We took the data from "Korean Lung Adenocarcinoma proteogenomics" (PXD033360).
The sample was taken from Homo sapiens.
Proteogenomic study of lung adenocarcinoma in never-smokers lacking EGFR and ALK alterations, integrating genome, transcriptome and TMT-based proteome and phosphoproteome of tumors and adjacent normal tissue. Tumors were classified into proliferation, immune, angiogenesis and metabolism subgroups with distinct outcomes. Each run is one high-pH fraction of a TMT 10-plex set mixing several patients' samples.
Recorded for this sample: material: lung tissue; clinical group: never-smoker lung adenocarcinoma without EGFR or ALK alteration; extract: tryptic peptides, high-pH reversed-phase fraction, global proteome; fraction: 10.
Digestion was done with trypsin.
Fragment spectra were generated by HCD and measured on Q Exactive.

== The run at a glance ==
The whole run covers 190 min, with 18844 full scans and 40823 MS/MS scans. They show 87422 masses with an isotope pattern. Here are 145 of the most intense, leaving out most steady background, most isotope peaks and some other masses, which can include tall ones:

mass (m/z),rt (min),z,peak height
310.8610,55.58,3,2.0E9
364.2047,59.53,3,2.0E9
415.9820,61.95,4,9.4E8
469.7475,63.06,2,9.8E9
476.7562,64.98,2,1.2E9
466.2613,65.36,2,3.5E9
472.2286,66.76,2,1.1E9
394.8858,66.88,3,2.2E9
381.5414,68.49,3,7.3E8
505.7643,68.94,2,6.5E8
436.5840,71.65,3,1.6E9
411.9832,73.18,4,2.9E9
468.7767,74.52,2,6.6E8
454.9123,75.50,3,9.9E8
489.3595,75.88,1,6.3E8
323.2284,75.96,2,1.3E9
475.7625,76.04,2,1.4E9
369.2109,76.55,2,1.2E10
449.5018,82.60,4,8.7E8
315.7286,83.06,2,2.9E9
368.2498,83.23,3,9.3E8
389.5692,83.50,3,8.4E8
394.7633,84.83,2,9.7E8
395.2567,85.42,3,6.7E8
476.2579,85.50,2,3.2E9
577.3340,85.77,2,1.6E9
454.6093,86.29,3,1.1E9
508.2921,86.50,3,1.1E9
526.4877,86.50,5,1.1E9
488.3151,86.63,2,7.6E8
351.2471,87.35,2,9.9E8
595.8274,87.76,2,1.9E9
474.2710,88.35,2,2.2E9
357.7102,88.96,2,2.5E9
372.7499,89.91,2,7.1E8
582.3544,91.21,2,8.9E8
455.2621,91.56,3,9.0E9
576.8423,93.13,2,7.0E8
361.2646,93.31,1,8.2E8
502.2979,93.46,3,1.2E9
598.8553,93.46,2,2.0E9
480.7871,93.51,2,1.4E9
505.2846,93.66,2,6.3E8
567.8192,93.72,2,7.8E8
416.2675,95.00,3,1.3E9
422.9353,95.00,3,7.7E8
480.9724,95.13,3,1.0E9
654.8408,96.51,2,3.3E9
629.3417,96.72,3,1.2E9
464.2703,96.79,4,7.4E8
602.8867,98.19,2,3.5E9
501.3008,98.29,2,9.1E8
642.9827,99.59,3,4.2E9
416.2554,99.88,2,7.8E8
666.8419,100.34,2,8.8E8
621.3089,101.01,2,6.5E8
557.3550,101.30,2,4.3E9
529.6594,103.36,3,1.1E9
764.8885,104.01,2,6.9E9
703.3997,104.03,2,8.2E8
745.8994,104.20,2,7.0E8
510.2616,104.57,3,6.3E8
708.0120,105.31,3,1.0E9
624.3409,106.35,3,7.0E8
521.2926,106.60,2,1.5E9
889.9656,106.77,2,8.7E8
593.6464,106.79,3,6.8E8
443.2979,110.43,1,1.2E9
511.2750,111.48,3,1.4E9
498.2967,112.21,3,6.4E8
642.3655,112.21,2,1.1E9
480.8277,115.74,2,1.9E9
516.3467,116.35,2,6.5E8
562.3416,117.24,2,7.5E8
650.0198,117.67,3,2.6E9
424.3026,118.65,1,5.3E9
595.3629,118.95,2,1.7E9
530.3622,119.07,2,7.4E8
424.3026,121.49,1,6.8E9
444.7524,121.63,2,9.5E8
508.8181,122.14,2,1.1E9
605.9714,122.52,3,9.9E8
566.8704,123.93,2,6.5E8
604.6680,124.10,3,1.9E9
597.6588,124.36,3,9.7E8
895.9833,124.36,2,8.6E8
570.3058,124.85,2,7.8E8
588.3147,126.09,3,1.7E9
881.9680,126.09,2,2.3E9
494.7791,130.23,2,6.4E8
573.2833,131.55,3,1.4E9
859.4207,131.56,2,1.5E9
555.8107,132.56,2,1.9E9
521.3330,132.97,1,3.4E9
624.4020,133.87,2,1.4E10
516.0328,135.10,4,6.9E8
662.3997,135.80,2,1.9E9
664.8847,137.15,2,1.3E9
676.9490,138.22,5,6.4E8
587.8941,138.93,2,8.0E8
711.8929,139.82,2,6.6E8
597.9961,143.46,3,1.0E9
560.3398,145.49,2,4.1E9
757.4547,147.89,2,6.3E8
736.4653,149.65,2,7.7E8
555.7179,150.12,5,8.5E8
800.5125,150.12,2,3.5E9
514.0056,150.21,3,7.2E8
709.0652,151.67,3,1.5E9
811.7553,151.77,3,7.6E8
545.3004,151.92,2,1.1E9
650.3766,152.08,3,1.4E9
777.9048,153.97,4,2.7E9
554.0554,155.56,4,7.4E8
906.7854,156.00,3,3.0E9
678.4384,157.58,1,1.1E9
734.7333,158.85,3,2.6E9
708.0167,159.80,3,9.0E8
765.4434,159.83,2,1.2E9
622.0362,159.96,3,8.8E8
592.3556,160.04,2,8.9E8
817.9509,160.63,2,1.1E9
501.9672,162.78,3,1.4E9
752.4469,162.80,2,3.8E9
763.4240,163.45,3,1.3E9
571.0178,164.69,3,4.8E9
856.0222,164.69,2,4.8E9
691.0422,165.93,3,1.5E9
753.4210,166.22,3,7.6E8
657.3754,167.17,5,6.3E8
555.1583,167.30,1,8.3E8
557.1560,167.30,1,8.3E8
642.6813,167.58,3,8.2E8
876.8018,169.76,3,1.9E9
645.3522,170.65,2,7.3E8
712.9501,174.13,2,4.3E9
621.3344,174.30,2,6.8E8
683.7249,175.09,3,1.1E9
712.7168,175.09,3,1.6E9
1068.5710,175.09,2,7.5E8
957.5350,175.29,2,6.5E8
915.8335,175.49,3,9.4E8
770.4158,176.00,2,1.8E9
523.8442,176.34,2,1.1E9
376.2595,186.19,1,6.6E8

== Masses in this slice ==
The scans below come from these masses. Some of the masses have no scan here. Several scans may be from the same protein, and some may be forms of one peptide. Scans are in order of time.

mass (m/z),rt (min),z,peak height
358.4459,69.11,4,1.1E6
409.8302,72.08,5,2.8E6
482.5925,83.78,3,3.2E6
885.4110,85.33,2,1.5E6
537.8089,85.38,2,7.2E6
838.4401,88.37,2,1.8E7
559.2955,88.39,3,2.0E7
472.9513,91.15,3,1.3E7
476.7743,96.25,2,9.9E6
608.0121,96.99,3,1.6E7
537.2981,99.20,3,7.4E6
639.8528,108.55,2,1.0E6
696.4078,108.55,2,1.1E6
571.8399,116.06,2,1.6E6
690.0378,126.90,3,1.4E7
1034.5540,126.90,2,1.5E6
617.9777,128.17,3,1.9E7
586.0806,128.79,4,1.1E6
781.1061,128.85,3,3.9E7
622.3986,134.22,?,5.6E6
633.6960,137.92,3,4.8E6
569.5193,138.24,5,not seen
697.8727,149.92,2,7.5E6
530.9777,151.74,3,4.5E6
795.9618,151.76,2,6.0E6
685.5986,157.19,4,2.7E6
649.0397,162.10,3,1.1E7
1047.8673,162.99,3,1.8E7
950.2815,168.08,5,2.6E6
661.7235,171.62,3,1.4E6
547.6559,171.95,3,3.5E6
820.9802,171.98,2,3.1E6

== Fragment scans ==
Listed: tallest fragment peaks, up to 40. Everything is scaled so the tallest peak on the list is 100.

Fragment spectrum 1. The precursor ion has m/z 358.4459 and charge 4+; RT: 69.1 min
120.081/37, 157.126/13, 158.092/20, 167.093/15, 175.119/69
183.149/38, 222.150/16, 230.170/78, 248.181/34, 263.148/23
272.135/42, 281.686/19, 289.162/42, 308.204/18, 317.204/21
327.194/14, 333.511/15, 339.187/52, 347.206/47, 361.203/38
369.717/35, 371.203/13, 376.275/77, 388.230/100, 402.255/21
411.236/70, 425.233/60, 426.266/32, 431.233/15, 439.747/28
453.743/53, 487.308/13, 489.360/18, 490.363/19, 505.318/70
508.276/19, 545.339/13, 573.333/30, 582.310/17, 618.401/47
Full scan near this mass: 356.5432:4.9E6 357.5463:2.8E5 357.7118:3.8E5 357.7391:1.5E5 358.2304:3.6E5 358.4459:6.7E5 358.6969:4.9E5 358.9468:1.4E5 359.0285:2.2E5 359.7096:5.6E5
Peak identities:
- imm(F), 120.081
- y1-17, 158.092
- y1, 175.119
- b2(2+), 222.150
- intact tag, 230.170
- y4(2+), 263.148
- y2-17, 272.135
- y2, 289.162
- b4(2+), 361.203
- y3-17, 371.203
- y3, 388.230
- b5(2+), 425.233
- b2-17, 426.266
- b6(2+), 453.743
- b3-17, 573.333
- y5, 582.310
Candidate: [TMT6plex]-RGFMQGHVNR, confident
Protein: ATP-dependent DNA/RNA helicase DHX36 (DHX36, Q9H2U1)

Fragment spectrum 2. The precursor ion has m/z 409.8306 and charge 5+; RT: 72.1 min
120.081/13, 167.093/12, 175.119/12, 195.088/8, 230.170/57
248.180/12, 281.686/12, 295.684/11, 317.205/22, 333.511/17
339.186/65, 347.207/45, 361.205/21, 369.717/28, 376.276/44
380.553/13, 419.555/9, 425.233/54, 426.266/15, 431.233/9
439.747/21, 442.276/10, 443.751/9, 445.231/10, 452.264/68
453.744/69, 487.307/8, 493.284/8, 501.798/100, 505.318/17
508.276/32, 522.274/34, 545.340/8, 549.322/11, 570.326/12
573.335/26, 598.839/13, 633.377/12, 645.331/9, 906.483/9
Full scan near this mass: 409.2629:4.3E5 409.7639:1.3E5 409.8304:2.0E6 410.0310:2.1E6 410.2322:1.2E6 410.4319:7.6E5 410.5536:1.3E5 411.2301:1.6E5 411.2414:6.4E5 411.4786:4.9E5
Compared with scan 1, this peptide measures about 614.36 Da heavier. Shared peaks include that scan's b4(2+), b5(2+) and b6(2+). Moved by the same mass, divided by the ion's charge: that scan's y4(2+) to 570.326 (y7(2+) here).
Peak identities:
- imm(F), 120.081
- int(GH-28), 167.093
- int(GH), 195.088
- intact tag, 230.170
- b3(2+), 295.684
- b4(2+), 361.205
- y1, 376.276
- y7(3+), 380.553
- b9(3+), 419.555
- b5(2+), 425.233
- b2-17, 426.266
- y5-17(2+), 443.751
- b6-17(2+), 445.231
- y5(2+), 452.264
- b6(2+), 453.744
- y2-18, 487.307
- y6-17(2+), 493.284
- y6(2+), 501.798
- y2, 505.318
- b7(2+), 522.274
- y7(2+), 570.326
- b3-17, 573.335
- y8(2+), 598.839
- y3, 633.377
- b6, 906.483
Candidate: [TMT6plex]-RGFMQGHVNRQEK[TMT6plex], confident
Protein: ATP-dependent DNA/RNA helicase DHX36 (DHX36, Q9H2U1)

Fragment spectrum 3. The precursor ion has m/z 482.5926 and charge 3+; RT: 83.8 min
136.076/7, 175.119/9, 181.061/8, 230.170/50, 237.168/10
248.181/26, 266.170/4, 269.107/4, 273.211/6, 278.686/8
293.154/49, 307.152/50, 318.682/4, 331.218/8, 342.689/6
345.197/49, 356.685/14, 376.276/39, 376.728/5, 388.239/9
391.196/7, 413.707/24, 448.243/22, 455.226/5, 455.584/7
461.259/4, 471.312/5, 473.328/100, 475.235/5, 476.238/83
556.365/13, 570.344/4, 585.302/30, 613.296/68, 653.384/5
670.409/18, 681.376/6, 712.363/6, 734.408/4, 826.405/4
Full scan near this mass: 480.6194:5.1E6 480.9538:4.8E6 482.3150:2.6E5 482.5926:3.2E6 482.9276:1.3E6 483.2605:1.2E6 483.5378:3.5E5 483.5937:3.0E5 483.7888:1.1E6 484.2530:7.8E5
Peak identities:
- intact tag, 230.170
- y2(2+), 237.168
- int(MH), 269.107
- b3(2+), 307.152
- b1, 345.197
- b4(2+), 356.685
- y1, 376.276
- b5(2+), 413.707
- a2, 448.243
- p-64(3+), 461.259
- y2, 473.328
- b2, 476.238
- y3-64, 556.365
- a3, 585.302
- b3, 613.296
- y4-64, 670.409
- b4, 712.363
- y4, 734.408
- b5, 826.405
Candidate: [TMT6plex]-DMHVNM[Oxidation]PK[TMT6plex], confident
Protein: Neuroblast differentiation-associated protein AHNAK (AHNAK, Q09666)

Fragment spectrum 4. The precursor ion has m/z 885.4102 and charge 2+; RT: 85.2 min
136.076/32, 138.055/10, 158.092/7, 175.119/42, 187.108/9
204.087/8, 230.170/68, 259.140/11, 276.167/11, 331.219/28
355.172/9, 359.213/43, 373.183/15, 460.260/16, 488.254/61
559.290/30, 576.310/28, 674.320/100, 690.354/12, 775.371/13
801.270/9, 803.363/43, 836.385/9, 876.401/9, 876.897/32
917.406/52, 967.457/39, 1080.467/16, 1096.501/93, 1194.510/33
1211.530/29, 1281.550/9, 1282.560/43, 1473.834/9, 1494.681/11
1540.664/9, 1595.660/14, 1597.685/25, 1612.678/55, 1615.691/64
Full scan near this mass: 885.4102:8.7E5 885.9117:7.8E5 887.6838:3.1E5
Peak identities:
- imm(Y), 136.076
- y1-17, 158.092
- y1, 175.119
- int(SV), 187.108
- intact tag, 230.170
- y2-17, 259.140
- y2, 276.167
- a1, 331.219
- b1, 359.213
- y3-17, 373.183
- a2, 460.260
- b2, 488.254
- b3, 559.290
- y5, 576.310
- b4, 674.320
- y6, 690.354
- a5, 775.371
- b5, 803.363
- y7-17, 836.385
- p-18(2+), 876.401
- p-17(2+), 876.897
- b6, 917.406
- y8, 967.457
- b7, 1080.467
- y9, 1096.501
- b8, 1194.510
- y10, 1211.530
- b9, 1281.550
- y11, 1282.560
Candidate: [TMT6plex]-EEADENYNSVNTR, confident
Protein: Syntaxin-4 (STX4, Q12846)

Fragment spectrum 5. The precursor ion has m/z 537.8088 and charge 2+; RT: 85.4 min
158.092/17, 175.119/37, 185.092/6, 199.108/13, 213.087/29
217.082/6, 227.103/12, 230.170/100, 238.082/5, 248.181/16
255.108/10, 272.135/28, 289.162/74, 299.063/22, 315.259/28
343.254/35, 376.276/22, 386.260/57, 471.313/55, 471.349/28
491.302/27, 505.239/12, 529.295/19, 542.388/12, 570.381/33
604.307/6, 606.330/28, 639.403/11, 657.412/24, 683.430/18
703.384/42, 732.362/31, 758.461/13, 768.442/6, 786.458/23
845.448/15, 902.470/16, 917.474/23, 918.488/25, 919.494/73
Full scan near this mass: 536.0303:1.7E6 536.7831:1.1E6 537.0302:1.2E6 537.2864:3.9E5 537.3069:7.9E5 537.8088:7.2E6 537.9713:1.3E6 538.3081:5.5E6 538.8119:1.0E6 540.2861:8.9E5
Peak identities:
- y1-17, 158.092
- y1, 175.119
- int(SE), 217.082
- intact tag, 230.170
- y2-17, 272.135
- y2, 289.162
- a1, 315.259
- b1, 343.254
- b2, 471.313
- y4, 505.239
- p-17(2+), 529.295
- a3, 542.388
- b3, 570.381
- y5, 604.307
- b4-18, 639.403
- b4, 657.412
- y6, 732.362
- a5, 758.461
- b5-18, 768.442
- b5, 786.458
Candidate: [TMT6plex]-IQVSENR, confident
Protein: EGF-containing fibulin-like extracellular matrix protein 2 (EFEMP2, O95967)

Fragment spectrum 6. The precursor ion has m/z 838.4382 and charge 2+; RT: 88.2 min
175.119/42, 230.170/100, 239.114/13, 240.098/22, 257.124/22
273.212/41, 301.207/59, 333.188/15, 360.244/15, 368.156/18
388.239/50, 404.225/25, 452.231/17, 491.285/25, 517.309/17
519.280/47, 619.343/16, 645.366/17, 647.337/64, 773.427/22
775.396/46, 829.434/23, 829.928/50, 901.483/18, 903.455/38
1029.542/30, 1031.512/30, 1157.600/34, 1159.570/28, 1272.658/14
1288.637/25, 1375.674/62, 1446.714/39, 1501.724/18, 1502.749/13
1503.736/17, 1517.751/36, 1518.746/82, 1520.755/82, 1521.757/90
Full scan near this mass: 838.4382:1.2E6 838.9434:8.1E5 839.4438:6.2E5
Peak identities:
- y1, 175.119
- intact tag, 230.170
- int(QQ), 257.124
- a1, 273.212
- b1, 301.207
- y3, 333.188
- a2, 360.244
- b2, 388.239
- y4, 404.225
- a3, 491.285
- y5, 517.309
- b3, 519.280
- a4, 619.343
- y6, 645.366
- b4, 647.337
- y7, 773.427
- b5, 775.396
- p-18(2+), 829.434
- p-17(2+), 829.928
- y8, 901.483
- b6, 903.455
- y9, 1029.542
- b7, 1031.512
- y10, 1157.600
- b8, 1159.570
- b9, 1272.658
- y11, 1288.637
- y12, 1375.674
Candidate: [TMT6plex]-ASMQQQQQLASAR, confident
Protein: Chromatin target of PRMT1 protein (CHTOP, Q9Y3Y2)

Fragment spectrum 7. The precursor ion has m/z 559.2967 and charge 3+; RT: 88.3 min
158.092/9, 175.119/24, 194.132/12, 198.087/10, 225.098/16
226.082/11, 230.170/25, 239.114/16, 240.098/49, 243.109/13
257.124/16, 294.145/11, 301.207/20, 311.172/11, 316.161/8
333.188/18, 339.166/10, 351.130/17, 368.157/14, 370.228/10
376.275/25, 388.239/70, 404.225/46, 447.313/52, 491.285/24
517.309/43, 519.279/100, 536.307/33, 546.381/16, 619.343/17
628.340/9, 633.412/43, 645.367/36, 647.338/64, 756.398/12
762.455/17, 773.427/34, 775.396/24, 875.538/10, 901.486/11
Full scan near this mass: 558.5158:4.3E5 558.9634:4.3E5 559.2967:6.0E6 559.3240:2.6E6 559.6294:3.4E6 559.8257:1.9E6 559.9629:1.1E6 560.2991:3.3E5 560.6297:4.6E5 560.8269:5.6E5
Same neutral mass as scan 6, at another charge and at about the same time. Recurring here: that scan's b5, y1, y3, y4, y5, y6, y7 and y8.
Peak identities:
- y1-17, 158.092
- y1, 175.119
- intact tag, 230.170
- int(QQ), 257.124
- b1, 301.207
- y3-17, 316.161
- y3, 333.188
- b2-18, 370.228
- b2, 388.239
- y4, 404.225
- a3, 491.285
- y5, 517.309
- b3, 519.279
- a4, 619.343
- y6-17, 628.340
- y6, 645.367
- b4, 647.338
- y7-17, 756.398
- y7, 773.427
- b5, 775.396
- y8, 901.486
Candidate: [TMT6plex]-ASMQQQQQLASAR, confident
Protein: Chromatin target of PRMT1 protein (CHTOP, Q9Y3Y2)

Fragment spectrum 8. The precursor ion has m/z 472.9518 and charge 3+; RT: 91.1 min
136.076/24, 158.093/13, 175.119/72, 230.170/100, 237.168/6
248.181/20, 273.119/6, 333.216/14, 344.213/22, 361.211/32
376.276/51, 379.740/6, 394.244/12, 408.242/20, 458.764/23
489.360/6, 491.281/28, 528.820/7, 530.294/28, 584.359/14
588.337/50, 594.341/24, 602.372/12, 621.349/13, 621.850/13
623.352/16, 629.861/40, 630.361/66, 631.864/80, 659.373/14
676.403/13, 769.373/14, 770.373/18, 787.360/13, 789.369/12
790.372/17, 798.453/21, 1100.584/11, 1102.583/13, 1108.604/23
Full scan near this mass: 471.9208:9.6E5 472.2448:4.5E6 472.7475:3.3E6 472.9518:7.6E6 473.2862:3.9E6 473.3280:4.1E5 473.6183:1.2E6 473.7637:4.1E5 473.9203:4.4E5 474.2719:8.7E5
Peak identities:
- intact tag, 230.170
- y2(2+), 237.168
- a1, 333.216
- b1, 361.211
- y1, 376.276
- y4(2+), 379.740
- b5(2+), 408.242
- y7(2+), 528.820
- y3-18, 584.359
- b3, 588.337
- y3, 602.372
- b4, 659.373
- b5-17, 798.453
Candidate: [TMT6plex]-MLNAREPK[TMT6plex], confident
Protein: Vesicle-fusing ATPase (NSF, P46459)

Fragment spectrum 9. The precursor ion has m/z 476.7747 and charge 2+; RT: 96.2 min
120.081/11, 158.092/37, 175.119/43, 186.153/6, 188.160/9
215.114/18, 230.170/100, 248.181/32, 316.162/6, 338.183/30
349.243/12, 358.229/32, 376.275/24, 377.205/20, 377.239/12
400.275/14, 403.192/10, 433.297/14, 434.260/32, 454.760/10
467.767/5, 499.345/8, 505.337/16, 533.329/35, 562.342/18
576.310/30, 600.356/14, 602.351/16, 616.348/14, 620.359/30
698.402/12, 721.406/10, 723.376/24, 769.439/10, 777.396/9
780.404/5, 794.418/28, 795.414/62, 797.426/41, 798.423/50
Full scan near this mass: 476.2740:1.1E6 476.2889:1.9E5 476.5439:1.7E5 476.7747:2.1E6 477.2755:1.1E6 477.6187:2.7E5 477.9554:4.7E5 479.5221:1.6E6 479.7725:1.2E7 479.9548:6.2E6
Peak identities:
- imm(F), 120.081
- y1-17, 158.092
- y1, 175.119
- y2-17, 215.114
- intact tag, 230.170
- y3-17, 316.162
- a1, 349.243
- b1, 377.239
- y4-17, 403.192
- b2, 434.260
- p-18(2+), 467.767
- a3, 505.337
- b3, 533.329
- y6, 576.310
- b4-18, 602.351
- b4, 620.359
- b5, 721.406
Candidate: [TMT6plex]-FGVSTGR, confident
Protein: Neuroblast differentiation-associated protein AHNAK (AHNAK, Q09666)

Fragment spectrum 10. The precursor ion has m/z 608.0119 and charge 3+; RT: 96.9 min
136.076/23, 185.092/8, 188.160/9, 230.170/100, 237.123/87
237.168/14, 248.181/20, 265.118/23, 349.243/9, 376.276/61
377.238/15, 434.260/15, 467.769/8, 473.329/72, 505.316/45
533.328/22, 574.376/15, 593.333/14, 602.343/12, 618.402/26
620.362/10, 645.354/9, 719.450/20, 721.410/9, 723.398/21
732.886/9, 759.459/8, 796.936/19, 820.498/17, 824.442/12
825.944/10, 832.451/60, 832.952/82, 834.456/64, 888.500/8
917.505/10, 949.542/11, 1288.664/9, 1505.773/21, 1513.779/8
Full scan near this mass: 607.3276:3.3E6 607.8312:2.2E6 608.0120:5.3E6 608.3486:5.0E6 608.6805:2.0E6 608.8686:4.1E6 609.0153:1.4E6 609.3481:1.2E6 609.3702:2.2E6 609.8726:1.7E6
Relative to scan 9, the neutral mass is about 869.48 Da heavier. Recurring here: that scan's b1, b2, b3, b4 and b5.
Peak identities:
- intact tag, 230.170
- y2(2+), 237.168
- a1, 349.243
- y1, 376.276
- b1, 377.238
- b2, 434.260
- b7(2+), 467.769
- y2, 473.329
- b3, 533.328
- y3, 574.376
- b4, 620.362
- y10(2+), 645.354
- b5, 721.410
- y12(2+), 723.398
- y5, 759.459
- y6, 888.500
- b7-17, 917.505
Candidate: [TMT6plex]-FGVSTGREGQTPK[TMT6plex], confident
Protein: Neuroblast differentiation-associated protein AHNAK (AHNAK, Q09666)

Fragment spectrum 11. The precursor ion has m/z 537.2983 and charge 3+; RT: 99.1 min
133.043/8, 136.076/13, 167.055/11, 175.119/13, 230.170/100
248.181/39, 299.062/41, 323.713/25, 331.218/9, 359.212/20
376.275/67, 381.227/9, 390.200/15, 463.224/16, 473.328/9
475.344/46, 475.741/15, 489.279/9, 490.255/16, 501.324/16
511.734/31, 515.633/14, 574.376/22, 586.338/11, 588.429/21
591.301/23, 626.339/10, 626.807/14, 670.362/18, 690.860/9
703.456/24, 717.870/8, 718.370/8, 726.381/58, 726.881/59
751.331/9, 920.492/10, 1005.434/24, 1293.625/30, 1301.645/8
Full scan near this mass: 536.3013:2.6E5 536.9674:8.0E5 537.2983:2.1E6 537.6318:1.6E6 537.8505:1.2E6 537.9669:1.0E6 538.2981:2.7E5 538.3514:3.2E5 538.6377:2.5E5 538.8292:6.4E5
Peak identities:
- imm(C(cam)), 133.043
- intact tag, 230.170
- a1, 331.218
- b1, 359.212
- y1, 376.275
- y2, 475.344
- b2, 490.255
- b6(2+), 511.734
- y3, 588.429
- b3, 591.301
- y8(2+), 626.339
- y4, 703.456
- b4, 751.331
- b6-17, 1005.434
Candidate: [TMT6plex]-EMTC[Carbamidomethyl]RDIVK[TMT6plex], confident
Protein: Proteasome subunit alpha type-3 (PSMA3, P25788)

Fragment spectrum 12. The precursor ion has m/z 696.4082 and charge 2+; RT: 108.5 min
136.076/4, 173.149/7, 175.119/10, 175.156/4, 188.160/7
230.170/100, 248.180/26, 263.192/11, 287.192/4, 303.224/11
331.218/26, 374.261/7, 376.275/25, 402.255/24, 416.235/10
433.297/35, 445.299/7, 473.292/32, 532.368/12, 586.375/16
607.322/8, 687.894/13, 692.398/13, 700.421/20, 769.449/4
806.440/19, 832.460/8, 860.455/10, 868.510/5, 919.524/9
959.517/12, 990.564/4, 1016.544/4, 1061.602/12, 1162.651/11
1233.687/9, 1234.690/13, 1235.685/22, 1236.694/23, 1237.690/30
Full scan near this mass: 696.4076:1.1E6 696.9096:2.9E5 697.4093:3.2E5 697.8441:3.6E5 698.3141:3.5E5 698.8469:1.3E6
Peak identities:
- intact tag, 230.170
- a1, 303.224
- b1, 331.218
- a2, 374.261
- y1, 376.275
- b2, 402.255
- y2, 433.297
- a3, 445.299
- b3, 473.292
- y3, 532.368
- b4, 586.375
- p-17(2+), 687.894
- y4, 692.398
- b5, 700.421
- y5, 806.440
- a6, 832.460
- b6, 860.455
- y6, 919.524
- b7, 959.517
- y7, 990.564
- b8, 1016.544
- y8, 1061.602
Candidate: [TMT6plex]-TAALNC[Carbamidomethyl]VGK[TMT6plex], confident
Protein: U4/U6 small nuclear ribonucleoprotein Prp3 (PRPF3, O43395)

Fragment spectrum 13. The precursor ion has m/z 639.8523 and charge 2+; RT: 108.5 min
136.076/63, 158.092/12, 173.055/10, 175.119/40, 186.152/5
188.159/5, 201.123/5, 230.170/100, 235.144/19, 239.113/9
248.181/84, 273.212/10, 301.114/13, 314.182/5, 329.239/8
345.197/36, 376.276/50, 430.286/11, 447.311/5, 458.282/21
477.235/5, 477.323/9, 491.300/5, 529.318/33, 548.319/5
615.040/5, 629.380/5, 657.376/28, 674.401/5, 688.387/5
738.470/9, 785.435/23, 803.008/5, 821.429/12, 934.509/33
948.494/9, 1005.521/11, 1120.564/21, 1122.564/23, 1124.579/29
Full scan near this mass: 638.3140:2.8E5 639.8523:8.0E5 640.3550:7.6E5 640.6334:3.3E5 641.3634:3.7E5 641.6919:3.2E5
Peak identities:
- imm(Y), 136.076
- y1-17, 158.092
- y1, 175.119
- intact tag, 230.170
- y3-17, 314.182
- b1, 345.197
- a2, 430.286
- b2, 458.282
- b3, 529.318
- a4, 629.380
- b4, 657.376
- b5, 785.435
- y7, 821.429
- y8, 934.509
- b6, 948.494
- b7, 1005.521
Candidate: [TMT6plex]-DLAQQYGVR, confident
Protein: Protein disulfide-isomerase (P4HB, P07237)

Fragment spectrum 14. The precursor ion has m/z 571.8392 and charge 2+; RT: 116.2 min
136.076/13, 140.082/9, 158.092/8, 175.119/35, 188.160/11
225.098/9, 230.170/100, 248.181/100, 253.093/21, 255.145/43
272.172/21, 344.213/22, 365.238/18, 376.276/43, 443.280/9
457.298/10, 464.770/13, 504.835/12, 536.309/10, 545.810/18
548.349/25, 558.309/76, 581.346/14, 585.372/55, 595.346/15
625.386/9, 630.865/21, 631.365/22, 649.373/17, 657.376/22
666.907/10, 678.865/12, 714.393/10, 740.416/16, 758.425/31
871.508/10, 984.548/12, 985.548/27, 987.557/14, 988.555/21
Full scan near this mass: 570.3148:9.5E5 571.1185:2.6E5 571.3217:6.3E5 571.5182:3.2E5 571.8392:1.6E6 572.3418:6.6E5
Peak identities:
- y1-17, 158.092
- y1, 175.119
- intact tag, 230.170
- y2-17, 255.145
- y2, 272.172
- b2, 344.213
- b3, 443.280
- b4, 558.309
- y5, 585.372
- b5, 657.376
- b6-18, 740.416
- b6, 758.425
- b7, 871.508
Candidate: [TMT6plex]-GGVDVTLPR, confident
Protein: Neuroblast differentiation-associated protein AHNAK (AHNAK, Q09666)

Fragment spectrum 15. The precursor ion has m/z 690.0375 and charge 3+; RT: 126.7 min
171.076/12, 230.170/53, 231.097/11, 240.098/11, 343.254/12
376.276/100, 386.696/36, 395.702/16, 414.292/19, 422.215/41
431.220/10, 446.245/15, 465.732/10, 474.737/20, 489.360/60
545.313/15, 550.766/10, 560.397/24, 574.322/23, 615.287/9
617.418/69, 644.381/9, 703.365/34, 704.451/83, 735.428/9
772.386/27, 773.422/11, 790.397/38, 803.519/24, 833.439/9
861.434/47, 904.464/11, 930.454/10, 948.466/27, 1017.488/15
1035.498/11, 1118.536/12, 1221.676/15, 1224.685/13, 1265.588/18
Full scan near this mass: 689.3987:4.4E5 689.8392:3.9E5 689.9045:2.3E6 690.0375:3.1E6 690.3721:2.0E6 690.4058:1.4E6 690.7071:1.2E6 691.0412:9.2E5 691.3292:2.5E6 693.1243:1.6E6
Peak identities:
- intact tag, 230.170
- int(TE), 231.097
- b1, 343.254
- y1, 376.276
- b2, 414.292
- y2, 489.360
- y3, 560.397
- b3, 574.322
- y4, 617.418
- b4, 703.365
- y5, 704.451
- b5-18, 772.386
- b5, 790.397
- y6, 803.519
- a6, 833.439
- b6, 861.434
- b7-18, 930.454
- b7, 948.466
- b8-18, 1017.488
- b8, 1035.498
- b9-18, 1118.536
- b10, 1265.588
Candidate: [TMT6plex]-LAC[Carbamidomethyl]ESASSTEVSGALK[TMT6plex], confident
Protein: Integrin alpha-M (ITGAM, P11215)

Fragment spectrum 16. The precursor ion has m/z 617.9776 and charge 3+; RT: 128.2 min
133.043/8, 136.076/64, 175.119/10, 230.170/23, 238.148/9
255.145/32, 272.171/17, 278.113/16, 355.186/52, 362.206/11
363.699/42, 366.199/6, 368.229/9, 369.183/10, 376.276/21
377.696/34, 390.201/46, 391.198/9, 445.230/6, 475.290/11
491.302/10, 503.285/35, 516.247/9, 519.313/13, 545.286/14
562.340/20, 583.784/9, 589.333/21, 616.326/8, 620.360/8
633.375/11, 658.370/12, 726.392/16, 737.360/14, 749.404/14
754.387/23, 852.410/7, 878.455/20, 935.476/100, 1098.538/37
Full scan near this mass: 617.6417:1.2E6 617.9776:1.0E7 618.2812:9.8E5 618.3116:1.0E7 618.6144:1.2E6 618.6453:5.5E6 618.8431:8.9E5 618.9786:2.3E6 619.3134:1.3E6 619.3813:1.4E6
Peak identities:
- imm(C(cam)), 133.043
- imm(Y), 136.076
- y1, 175.119
- intact tag, 230.170
- y2-17, 255.145
- y2, 272.171
- int(YGG), 278.113
- a1, 362.206
- y3-17, 368.229
- b4-17(2+), 369.183
- b4(2+), 377.696
- b1, 390.201
- int(GGYL), 391.198
- a2, 475.290
- b2, 503.285
- b7(2+), 516.247
- y4, 545.286
- a3, 589.333
- y5, 658.370
- a4, 726.392
- b4-17, 737.360
- b4, 754.387
- y7, 878.455
- y8, 935.476
- y9, 1098.538
Candidate: [TMT6plex]-C[Carbamidomethyl]INHYGGYLC[Carbamidomethyl]LPR, confident
Protein: EGF-containing fibulin-like extracellular matrix protein 2 (EFEMP2, O95967)

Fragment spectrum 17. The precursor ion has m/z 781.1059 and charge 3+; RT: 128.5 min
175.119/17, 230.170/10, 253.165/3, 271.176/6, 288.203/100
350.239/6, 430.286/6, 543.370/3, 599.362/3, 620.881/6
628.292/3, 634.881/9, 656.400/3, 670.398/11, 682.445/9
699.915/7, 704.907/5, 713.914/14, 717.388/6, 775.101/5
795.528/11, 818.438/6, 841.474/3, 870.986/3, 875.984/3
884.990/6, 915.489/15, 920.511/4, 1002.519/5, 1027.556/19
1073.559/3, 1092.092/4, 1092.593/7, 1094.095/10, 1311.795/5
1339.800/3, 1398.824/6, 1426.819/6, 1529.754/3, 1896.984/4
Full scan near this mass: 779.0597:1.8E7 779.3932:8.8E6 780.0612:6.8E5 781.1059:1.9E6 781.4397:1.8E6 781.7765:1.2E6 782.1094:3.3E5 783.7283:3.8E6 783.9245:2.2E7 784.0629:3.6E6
Peak identities:
- y1, 175.119
- intact tag, 230.170
- y2-17, 271.176
- y2, 288.203
- b4(2+), 350.239
- b2, 430.286
- b3, 543.370
- b10(2+), 599.362
- b11(2+), 634.881
- b12(2+), 670.398
- b4-17, 682.445
- b13-18(2+), 704.907
- b13(2+), 713.914
- y7, 717.388
- p-18(3+), 775.101
- b5-17, 795.528
- y8, 818.438
- b16(2+), 841.474
- b17-18(2+), 875.984
- b17(2+), 884.990
- y9, 915.489
- b18(2+), 920.511
- y10, 1002.519
- b20(2+), 1027.556
- y11, 1073.559
- a12, 1311.795
- b12, 1339.800
- a13, 1398.824
- b13, 1426.819
- y17, 1529.754
Candidate: [TMT6plex]-TVIRLPSGSGAASPTGSAVDIR, confident
Protein: Neuroblast differentiation-associated protein AHNAK (AHNAK, Q09666)

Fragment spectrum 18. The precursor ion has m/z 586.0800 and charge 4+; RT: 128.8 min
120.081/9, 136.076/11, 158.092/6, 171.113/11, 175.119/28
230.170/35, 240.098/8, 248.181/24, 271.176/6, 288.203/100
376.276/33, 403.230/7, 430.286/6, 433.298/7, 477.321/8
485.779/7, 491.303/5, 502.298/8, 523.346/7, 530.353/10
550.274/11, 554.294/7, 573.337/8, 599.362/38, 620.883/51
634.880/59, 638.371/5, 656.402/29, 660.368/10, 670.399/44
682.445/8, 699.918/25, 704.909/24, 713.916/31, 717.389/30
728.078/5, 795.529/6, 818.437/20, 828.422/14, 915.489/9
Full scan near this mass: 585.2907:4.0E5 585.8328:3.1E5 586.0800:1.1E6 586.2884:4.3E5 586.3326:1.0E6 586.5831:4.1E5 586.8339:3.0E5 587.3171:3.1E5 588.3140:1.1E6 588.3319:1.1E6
The same neutral mass as scan 17, in a different charge state and at about the same time. The peaks in common include that scan's b11(2+), b12(2+), b13(2+), y1, y2, y7, y8 and y9.
Peak identities:
- y1-17, 158.092
- int(AV), 171.113
- y1, 175.119
- intact tag, 230.170
- y2-17, 271.176
- y2, 288.203
- y3, 403.230
- b2, 430.286
- y4, 502.298
- y5, 573.337
- b10(2+), 599.362
- b11(2+), 634.880
- y6, 660.368
- b12(2+), 670.399
- b4-17, 682.445
- b13-18(2+), 704.909
- b13(2+), 713.916
- y7, 717.389
- b5-17, 795.529
- y8, 818.437
- y9, 915.489
Candidate: [TMT6plex]-TVIRLPSGSGAASPTGSAVDIR, confident
Protein: Neuroblast differentiation-associated protein AHNAK (AHNAK, Q09666)

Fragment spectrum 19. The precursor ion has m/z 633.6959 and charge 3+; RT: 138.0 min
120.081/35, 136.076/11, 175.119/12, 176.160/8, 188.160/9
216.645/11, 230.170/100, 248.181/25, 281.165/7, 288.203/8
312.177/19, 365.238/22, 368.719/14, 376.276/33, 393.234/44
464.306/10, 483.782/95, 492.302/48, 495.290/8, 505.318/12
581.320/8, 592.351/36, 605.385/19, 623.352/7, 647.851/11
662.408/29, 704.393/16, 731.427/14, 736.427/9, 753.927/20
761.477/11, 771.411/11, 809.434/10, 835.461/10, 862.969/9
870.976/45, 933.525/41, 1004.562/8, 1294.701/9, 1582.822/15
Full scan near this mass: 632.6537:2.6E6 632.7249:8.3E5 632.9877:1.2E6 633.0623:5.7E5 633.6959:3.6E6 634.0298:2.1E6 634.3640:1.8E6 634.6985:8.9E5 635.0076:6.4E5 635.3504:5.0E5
Peak identities:
- imm(F), 120.081
- imm(Y), 136.076
- intact tag, 230.170
- a1, 365.238
- y1, 376.276
- b1, 393.234
- a2, 464.306
- y6(2+), 483.782
- b2, 492.302
- y2, 505.318
- y3, 592.351
- b3, 605.385
- y10(2+), 647.851
- b4, 662.408
- y11(2+), 704.393
- y4-17, 731.427
- y12(2+), 753.927
- b5, 761.477
- b7, 933.525
- b8, 1004.562
- y10, 1294.701
Candidate: [TMT6plex]-YVIGVGDAFRSEK[TMT6plex], confident
Protein: Integrin alpha-M (ITGAM, P11215)

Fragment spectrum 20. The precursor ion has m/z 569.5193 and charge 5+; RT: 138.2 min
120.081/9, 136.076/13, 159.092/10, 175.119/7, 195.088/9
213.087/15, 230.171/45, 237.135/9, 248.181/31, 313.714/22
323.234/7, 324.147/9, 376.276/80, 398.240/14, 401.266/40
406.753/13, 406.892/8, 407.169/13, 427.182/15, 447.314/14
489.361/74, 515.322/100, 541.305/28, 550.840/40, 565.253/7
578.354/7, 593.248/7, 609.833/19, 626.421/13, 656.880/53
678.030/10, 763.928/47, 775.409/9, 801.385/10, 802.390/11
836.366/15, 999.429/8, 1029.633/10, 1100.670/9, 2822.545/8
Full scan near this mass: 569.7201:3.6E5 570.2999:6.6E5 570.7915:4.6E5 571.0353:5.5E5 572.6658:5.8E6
Peak identities:
- imm(W), 159.092
- int(HG), 195.088
- int(PD), 213.087
- intact tag, 230.171
- int(VH), 237.135
- y3(2+), 313.714
- int(WH), 324.147
- y1, 376.276
- y4-17(2+), 398.240
- b3(2+), 401.266
- y4(2+), 406.753
- y8(3+), 406.892
- int(HGPD), 407.169
- int(PDVD), 427.182
- y2, 489.361
- b5(2+), 515.322
- y7(2+), 541.305
- b6(2+), 550.840
- y8(2+), 609.833
- y3, 626.421
- b8(2+), 656.880
- b15(3+), 678.030
- b10(2+), 763.928
- b5, 1029.633
- b6, 1100.670
Candidate: [TMT6plex]-K[TMT6plex]VDIDAPDVDVHGPDWHLK[TMT6plex], confident
Protein: Neuroblast differentiation-associated protein AHNAK (AHNAK, Q09666)

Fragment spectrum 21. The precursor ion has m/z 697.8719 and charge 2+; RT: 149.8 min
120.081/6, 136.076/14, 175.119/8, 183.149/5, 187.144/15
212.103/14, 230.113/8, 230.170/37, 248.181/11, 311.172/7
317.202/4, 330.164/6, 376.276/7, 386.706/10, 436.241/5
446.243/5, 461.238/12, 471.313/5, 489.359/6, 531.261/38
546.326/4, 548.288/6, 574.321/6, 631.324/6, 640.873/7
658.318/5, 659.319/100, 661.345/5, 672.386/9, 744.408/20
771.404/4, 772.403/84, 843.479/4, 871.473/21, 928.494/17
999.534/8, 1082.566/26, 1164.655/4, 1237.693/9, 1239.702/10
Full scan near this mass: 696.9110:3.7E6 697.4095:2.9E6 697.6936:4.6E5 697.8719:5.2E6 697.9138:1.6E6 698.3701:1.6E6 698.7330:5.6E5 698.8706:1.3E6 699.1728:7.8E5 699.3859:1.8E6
Peak identities:
- imm(Y), 136.076
- int(GAT-18), 212.103
- int(GAT), 230.113
- intact tag, 230.170
- b3, 531.261
- a4, 631.324
- b4, 659.319
- a5, 744.408
- b5, 772.403
- a6, 843.479
- b6, 871.473
- b7, 928.494
- b8, 999.534
- b9-18, 1082.566
Candidate: [TMT6plex]-EGDQIVGATIY, confident
Protein: Neuroblast differentiation-associated protein AHNAK (AHNAK, Q09666)

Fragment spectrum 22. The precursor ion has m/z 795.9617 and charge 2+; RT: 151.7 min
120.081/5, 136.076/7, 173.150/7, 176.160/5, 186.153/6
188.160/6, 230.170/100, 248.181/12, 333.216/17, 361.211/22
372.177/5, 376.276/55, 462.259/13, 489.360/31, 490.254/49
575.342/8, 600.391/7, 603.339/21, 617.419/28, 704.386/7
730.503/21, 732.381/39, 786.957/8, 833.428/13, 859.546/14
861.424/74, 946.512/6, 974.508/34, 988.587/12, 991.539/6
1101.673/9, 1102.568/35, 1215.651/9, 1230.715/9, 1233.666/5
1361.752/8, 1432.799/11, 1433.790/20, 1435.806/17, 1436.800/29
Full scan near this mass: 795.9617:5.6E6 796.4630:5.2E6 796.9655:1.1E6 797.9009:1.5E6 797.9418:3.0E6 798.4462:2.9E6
Peak identities:
- intact tag, 230.170
- a1, 333.216
- b1, 361.211
- int(ELQ[Deamidated]), 372.177
- y1, 376.276
- a2, 462.259
- y2, 489.360
- b2, 490.254
- a3, 575.342
- y3-17, 600.391
- b3, 603.339
- y3, 617.419
- a4, 704.386
- y4, 730.503
- b4, 732.381
- p-18(2+), 786.957
- a5, 833.428
- y5, 859.546
- b5, 861.424
- a6, 946.512
- b6, 974.508
- y6, 988.587
- y7, 1101.673
- b7, 1102.568
- b8, 1215.651
- y8, 1230.715
Candidate: [TMT6plex]-MELQ[Deamidated]EIQLK[TMT6plex], leaning / [TMT6plex]-MEIQ[Deamidated]EIQLK[TMT6plex], doubtful
The sequence fits with Ile and with Leu.
Protein: Tropomyosin alpha-1 chain (TPM1, P09493) (or a close relative)

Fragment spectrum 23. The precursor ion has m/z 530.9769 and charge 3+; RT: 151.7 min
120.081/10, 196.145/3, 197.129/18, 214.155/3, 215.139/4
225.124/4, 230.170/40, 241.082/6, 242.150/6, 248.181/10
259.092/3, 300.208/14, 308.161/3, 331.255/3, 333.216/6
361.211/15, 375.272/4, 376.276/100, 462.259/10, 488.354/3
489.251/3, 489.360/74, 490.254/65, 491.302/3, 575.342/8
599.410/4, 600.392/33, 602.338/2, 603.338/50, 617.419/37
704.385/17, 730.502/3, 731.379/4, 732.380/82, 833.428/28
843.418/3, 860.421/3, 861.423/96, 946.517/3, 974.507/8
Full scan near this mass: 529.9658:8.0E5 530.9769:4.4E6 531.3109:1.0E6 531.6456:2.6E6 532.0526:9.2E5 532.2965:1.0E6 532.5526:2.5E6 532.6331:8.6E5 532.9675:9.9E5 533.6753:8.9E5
Peak identities:
- int(IQ-28), 214.155
- intact tag, 230.170
- int(Q[Deamidated]E-18), 241.082
- int(IQ), 242.150
- int(Q[Deamidated]E), 259.092
- a1, 333.216
- b1, 361.211
- y1, 376.276
- a2, 462.259
- y2, 489.360
- b2, 490.254
- a3, 575.342
- y3-18, 599.410
- y3-17, 600.392
- b3, 603.338
- y3, 617.419
- a4, 704.385
- y4, 730.502
- b4, 732.380
- a5, 833.428
- b5-18, 843.418
- b5, 861.423
- a6, 946.517
- b6, 974.507
Candidate: [TMT6plex]-MELQ[Deamidated]EIQLK[TMT6plex], leaning / [TMT6plex]-MEIQ[Deamidated]EIQLK[TMT6plex], doubtful
The sequence fits with Ile and with Leu.
Protein: Tropomyosin alpha-1 chain (TPM1, P09493) (or a close relative)

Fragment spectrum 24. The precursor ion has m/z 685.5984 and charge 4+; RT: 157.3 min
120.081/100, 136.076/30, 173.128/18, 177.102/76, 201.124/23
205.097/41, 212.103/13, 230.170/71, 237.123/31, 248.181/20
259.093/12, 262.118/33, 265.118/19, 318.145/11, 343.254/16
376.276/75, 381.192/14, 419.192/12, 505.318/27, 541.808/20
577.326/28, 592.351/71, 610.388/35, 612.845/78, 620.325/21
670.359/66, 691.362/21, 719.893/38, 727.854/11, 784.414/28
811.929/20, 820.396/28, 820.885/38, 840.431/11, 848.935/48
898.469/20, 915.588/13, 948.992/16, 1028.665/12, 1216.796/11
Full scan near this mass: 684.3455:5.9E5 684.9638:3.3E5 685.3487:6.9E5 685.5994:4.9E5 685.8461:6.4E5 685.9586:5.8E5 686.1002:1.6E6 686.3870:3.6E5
Peak identities:
- imm(F), 120.081
- imm(Y), 136.076
- int(VT-28), 173.128
- a2, 177.102
- int(VT), 201.124
- b2, 205.097
- intact tag, 230.170
- int(TY-28), 237.123
- int(EE), 259.093
- b3, 262.118
- int(TY), 265.118
- y1, 376.276
- y7(2+), 541.808
- y8(2+), 577.326
- y3, 610.388
- y9(2+), 612.845
- y20(4+), 620.325
- y10(2+), 670.359
- y11(2+), 719.893
- y12(2+), 784.414
- y13(2+), 848.935
- y14(2+), 898.469
- y15(2+), 948.992
Candidate: GFGFVTYATVEEVDAAMNARPHK[TMT6plex], confident
Protein: Heterogeneous nuclear ribonucleoprotein A1 (HNRNPA1, P09651) (or a close relative)

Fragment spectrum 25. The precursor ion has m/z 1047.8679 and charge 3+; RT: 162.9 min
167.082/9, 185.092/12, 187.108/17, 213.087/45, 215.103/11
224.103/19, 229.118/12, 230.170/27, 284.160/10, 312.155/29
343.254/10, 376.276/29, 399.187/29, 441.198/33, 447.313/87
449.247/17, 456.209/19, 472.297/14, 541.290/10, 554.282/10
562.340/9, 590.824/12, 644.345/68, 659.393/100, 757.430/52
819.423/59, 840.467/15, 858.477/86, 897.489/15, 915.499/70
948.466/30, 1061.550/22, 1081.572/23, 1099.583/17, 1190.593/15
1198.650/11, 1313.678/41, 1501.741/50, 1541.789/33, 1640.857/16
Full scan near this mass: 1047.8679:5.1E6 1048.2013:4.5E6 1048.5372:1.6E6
Peak identities:
- int(PS-18), 167.082
- int(PS), 185.092
- int(SV), 187.108
- int(PD), 213.087
- int(VD), 215.103
- int(DL), 229.118
- intact tag, 230.170
- int(PSV), 284.160
- int(VPD), 312.155
- b1, 343.254
- y1, 376.276
- int(PSVD), 399.187
- int(EVPD), 441.198
- y2, 447.313
- b2, 472.297
- int(PDVEL), 554.282
- y3, 562.340
- b4, 644.345
- y4, 659.393
- b5, 757.430
- y5, 819.423
- b6-18, 840.467
- b6, 858.477
- b7-18, 897.489
- b7, 915.499
- y6, 948.466
- y7, 1061.550
- b9-18, 1081.572
- b9, 1099.583
- y8, 1190.593
- b10, 1198.650
- b11, 1313.678
- y11, 1501.741
- b13, 1541.789
- b14, 1640.857
Candidate: [TMT6plex]-LEGDLTGPSVDVEVPDVELEC[Carbamidomethyl]PDAK[TMT6plex], confident
Protein: Neuroblast differentiation-associated protein AHNAK (AHNAK, Q09666)

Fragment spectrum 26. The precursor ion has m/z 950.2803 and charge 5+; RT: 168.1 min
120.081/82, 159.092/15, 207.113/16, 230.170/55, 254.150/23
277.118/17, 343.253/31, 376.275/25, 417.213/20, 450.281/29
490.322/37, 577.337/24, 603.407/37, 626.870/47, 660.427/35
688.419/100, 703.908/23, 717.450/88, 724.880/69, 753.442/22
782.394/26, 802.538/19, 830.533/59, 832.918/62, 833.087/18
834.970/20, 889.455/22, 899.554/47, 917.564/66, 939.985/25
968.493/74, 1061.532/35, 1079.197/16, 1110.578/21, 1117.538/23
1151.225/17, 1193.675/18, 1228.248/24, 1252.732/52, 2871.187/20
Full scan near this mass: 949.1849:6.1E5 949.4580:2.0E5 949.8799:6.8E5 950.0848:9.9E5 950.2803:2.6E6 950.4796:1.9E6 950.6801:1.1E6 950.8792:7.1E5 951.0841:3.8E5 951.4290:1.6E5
Peak identities:
- imm(F), 120.081
- imm(W), 159.092
- intact tag, 230.170
- int(FE), 277.118
- b1, 343.253
- y1, 376.275
- b2, 490.322
- b3, 603.407
- b4, 660.427
- y4, 688.419
- b5, 717.450
- y10(2+), 724.880
- y11(2+), 782.394
- a6, 802.538
- b6, 830.533
- y12(2+), 832.918
- y13(2+), 889.455
- b7-18, 899.554
- b7, 917.564
- y14(2+), 939.985
- y15(2+), 968.493
- y16(2+), 1061.532
- y25(3+), 1079.197
- b18(2+), 1110.578
- y26(3+), 1117.538
- y27(3+), 1151.225
- b9, 1193.675
Candidate: [TMT6plex]-LFIGGLSFETTDESLRSHFEQWGTLTDC[Carbamidomethyl]VVMRDPNTK[TMT6plex] picked at isotope +2, fairly confident
Protein: Heterogeneous nuclear ribonucleoprotein A1 (HNRNPA1, P09651) (or a close relative)

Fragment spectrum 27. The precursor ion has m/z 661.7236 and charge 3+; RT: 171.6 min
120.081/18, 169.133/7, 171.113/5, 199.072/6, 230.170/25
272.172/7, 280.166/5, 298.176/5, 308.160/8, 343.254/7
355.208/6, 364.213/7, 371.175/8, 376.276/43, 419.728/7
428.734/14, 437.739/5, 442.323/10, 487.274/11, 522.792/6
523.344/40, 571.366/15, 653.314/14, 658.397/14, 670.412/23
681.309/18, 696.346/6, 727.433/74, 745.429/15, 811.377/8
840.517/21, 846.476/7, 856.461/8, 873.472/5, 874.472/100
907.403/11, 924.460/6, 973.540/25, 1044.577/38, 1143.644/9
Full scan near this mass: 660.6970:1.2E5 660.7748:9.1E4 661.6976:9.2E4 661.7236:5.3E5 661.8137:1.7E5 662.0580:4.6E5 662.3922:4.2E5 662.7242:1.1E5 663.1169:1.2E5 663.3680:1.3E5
Peak identities:
- imm(F), 120.081
- int(VA), 171.113
- intact tag, 230.170
- b1, 343.254
- y1, 376.276
- b2, 442.323
- y2, 523.344
- b3, 571.366
- b4, 658.397
- y3, 670.412
- y4, 727.433
- b5, 745.429
- y5, 840.517
- a6, 846.476
- b6-18, 856.461
- b6, 874.472
- b7, 973.540
- b8, 1044.577
- b9, 1143.644
Candidate: [TMT6plex]-LVESSEVAVIGFFK[TMT6plex], confident
Protein: Protein disulfide-isomerase (P4HB, P07237)

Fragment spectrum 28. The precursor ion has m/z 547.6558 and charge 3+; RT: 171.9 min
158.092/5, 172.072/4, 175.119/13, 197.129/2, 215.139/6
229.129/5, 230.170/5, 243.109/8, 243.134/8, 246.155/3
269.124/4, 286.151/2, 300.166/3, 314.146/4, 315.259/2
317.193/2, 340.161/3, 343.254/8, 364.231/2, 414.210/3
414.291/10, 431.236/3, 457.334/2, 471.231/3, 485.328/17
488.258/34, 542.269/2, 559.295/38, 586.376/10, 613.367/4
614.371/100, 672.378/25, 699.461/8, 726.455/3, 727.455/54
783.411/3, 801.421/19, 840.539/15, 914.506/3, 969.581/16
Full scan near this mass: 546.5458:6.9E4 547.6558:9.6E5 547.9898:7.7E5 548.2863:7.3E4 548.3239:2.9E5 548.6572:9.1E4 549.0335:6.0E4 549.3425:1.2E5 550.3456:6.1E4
Peak identities:
- y1-17, 158.092
- int(GN), 172.072
- y1, 175.119
- int(EI-28), 215.139
- y2-17, 229.129
- intact tag, 230.170
- int(AGN), 243.109
- int(EI), 243.134
- y2, 246.155
- y3-17, 300.166
- int(AGNA), 314.146
- a1, 315.259
- y3, 317.193
- b1, 343.254
- y4-17, 414.210
- b2, 414.291
- y4, 431.236
- a3, 457.334
- y5-17, 471.231
- b3, 485.328
- y5, 488.258
- y6-17, 542.269
- y6, 559.295
- a4, 586.376
- b4, 614.371
- y7, 672.378
- a5, 699.461
- b5, 727.455
- y8-18, 783.411
- y8, 801.421
- b6, 840.539
- y9, 914.506
- b7, 969.581
Candidate: [TMT6plex]-LAAEILELAGNAAR, confident
Protein: Core histone macro-H2A.2 (MACROH2A2, Q9P0M6)

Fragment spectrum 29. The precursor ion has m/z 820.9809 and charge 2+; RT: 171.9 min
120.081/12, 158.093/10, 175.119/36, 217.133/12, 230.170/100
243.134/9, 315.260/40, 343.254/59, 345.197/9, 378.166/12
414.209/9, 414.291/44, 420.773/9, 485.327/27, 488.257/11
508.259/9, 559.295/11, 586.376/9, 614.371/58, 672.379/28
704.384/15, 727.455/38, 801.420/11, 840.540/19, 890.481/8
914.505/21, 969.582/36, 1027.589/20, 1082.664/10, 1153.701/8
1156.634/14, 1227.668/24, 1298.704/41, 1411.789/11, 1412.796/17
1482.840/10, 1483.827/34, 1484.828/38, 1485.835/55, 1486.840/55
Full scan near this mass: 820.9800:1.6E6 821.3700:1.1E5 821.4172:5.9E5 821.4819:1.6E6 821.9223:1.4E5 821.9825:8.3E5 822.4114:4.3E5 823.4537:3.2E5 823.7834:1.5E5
The same neutral mass as scan 28, at another charge and at about the same time. The peaks in common include scan 28's b6, b7, y1, y5, y6, y7, y8 and y9.
Peak identities:
- y1-17, 158.093
- y1, 175.119
- intact tag, 230.170
- int(EI), 243.134
- a1, 315.260
- b1, 343.254
- y4-17, 414.209
- b2, 414.291
- b3, 485.327
- y5, 488.257
- y6, 559.295
- a4, 586.376
- b4, 614.371
- y7, 672.379
- b5, 727.455
- y8, 801.420
- b6, 840.540
- y9, 914.505
- b7, 969.582
- y10, 1027.589
- b8, 1082.664
- b9, 1153.701
- y11, 1156.634
- y12, 1227.668
- y13, 1298.704
Candidate: [TMT6plex]-LAAEILELAGNAAR, confident
Protein: Core histone macro-H2A.2 (MACROH2A2, Q9P0M6)

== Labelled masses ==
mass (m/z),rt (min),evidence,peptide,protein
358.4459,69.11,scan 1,[TMT6plex]-RGFMQGHVNR,DHX36
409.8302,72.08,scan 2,[TMT6plex]-RGFMQGHVNRQEK[TMT6plex],DHX36
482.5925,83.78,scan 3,[TMT6plex]-DMHVNM[Oxidation]PK[TMT6plex],AHNAK
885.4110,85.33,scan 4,[TMT6plex]-EEADENYNSVNTR,STX4
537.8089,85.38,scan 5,[TMT6plex]-IQVSENR,EFEMP2
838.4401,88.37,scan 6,[TMT6plex]-ASMQQQQQLASAR,CHTOP
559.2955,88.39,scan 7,[TMT6plex]-ASMQQQQQLASAR,CHTOP
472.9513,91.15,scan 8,[TMT6plex]-MLNAREPK[TMT6plex],NSF
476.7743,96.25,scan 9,[TMT6plex]-FGVSTGR,AHNAK
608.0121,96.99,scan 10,[TMT6plex]-FGVSTGREGQTPK[TMT6plex],AHNAK
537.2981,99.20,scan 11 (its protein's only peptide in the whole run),[TMT6plex]-EMTC[Carbamidomethyl]RDIVK[TMT6plex],PSMA3 (rests on one peptide)
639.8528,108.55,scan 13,[TMT6plex]-DLAQQYGVR,P4HB
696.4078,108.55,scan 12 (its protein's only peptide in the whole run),[TMT6plex]-TAALNC[Carbamidomethyl]VGK[TMT6plex],PRPF3 (rests on one peptide)
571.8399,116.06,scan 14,[TMT6plex]-GGVDVTLPR,AHNAK
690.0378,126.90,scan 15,[TMT6plex]-LAC[Carbamidomethyl]ESASSTEVSGALK[TMT6plex],ITGAM
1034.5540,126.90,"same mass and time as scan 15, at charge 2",[TMT6plex]-LAC[Carbamidomethyl]ESASSTEVSGALK[TMT6plex],ITGAM
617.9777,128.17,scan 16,[TMT6plex]-C[Carbamidomethyl]INHYGGYLC[Carbamidomethyl]LPR,EFEMP2
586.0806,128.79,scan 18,[TMT6plex]-TVIRLPSGSGAASPTGSAVDIR,AHNAK
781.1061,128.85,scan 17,[TMT6plex]-TVIRLPSGSGAASPTGSAVDIR,AHNAK
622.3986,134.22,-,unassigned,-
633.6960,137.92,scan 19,[TMT6plex]-YVIGVGDAFRSEK[TMT6plex],ITGAM
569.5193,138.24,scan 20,[TMT6plex]-K[TMT6plex]VDIDAPDVDVHGPDWHLK[TMT6plex],AHNAK
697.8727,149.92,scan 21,[TMT6plex]-EGDQIVGATIY,AHNAK
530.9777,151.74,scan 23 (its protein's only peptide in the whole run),[TMT6plex]-MELQ[Deamidated]EIQLK[TMT6plex] (I or L uncertain),TPM1 (or a close relative) (rests on one peptide)
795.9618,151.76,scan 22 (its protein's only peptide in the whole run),[TMT6plex]-MELQ[Deamidated]EIQLK[TMT6plex] (I or L uncertain),TPM1 (or a close relative) (rests on one peptide)
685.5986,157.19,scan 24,GFGFVTYATVEEVDAAMNARPHK[TMT6plex],HNRNPA1 (or a close relative)
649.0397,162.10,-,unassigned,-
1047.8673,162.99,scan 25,[TMT6plex]-LEGDLTGPSVDVEVPDVELEC[Carbamidomethyl]PDAK[TMT6plex],AHNAK
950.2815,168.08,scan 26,[TMT6plex]-LFIGGLSFETTDESLRSHFEQWGTLTDC[Carbamidomethyl]VVMRDPNTK[TMT6plex] picked at isotope +2,HNRNPA1 (or a close relative)
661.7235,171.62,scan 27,[TMT6plex]-LVESSEVAVIGFFK[TMT6plex],P4HB
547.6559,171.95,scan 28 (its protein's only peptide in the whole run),[TMT6plex]-LAAEILELAGNAAR,MACROH2A2 (rests on one peptide)
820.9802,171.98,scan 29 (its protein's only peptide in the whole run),[TMT6plex]-LAAEILELAGNAAR,MACROH2A2 (rests on one peptide)

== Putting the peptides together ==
- Scans 1 and 2: 2 peptides of ATP-dependent DNA/RNA helicase DHX36 (DHX36, Q9H2U1). These scans cover residues 420-432 of its 1008 residues.
- Scans 3, 9, 10, 14, 17, 18, 20, 21 and 25: 8 peptides of Neuroblast differentiation-associated protein AHNAK (AHNAK, Q09666). These scans cover residues 51-61, 204-225, 314-326, 585-593, 730-748, 2142-2166 and 3285-3292 of its 5890 residues.
- Scans 5 and 16: 2 peptides of EGF-containing fibulin-like extracellular matrix protein 2 (EFEMP2, O95967). These scans cover residues 71-83 and 320-326 of its 443 residues.
- Scans 13 and 27: 2 peptides of Protein disulfide-isomerase (P4HB, P07237). These scans cover residues 89-97 and 149-162 of its 508 residues.
- Scans 15 and 19: 2 peptides of Integrin alpha-M (ITGAM, P11215). These scans cover residues 283-295 and 845-860 of its 1152 residues.
- Scans 24 and 26: 2 peptides of Heterogeneous nuclear ribonucleoprotein A1 (HNRNPA1, P09651). These scans cover residues 16-52 and 56-78 of its 372 residues. Each could also come from a close relative.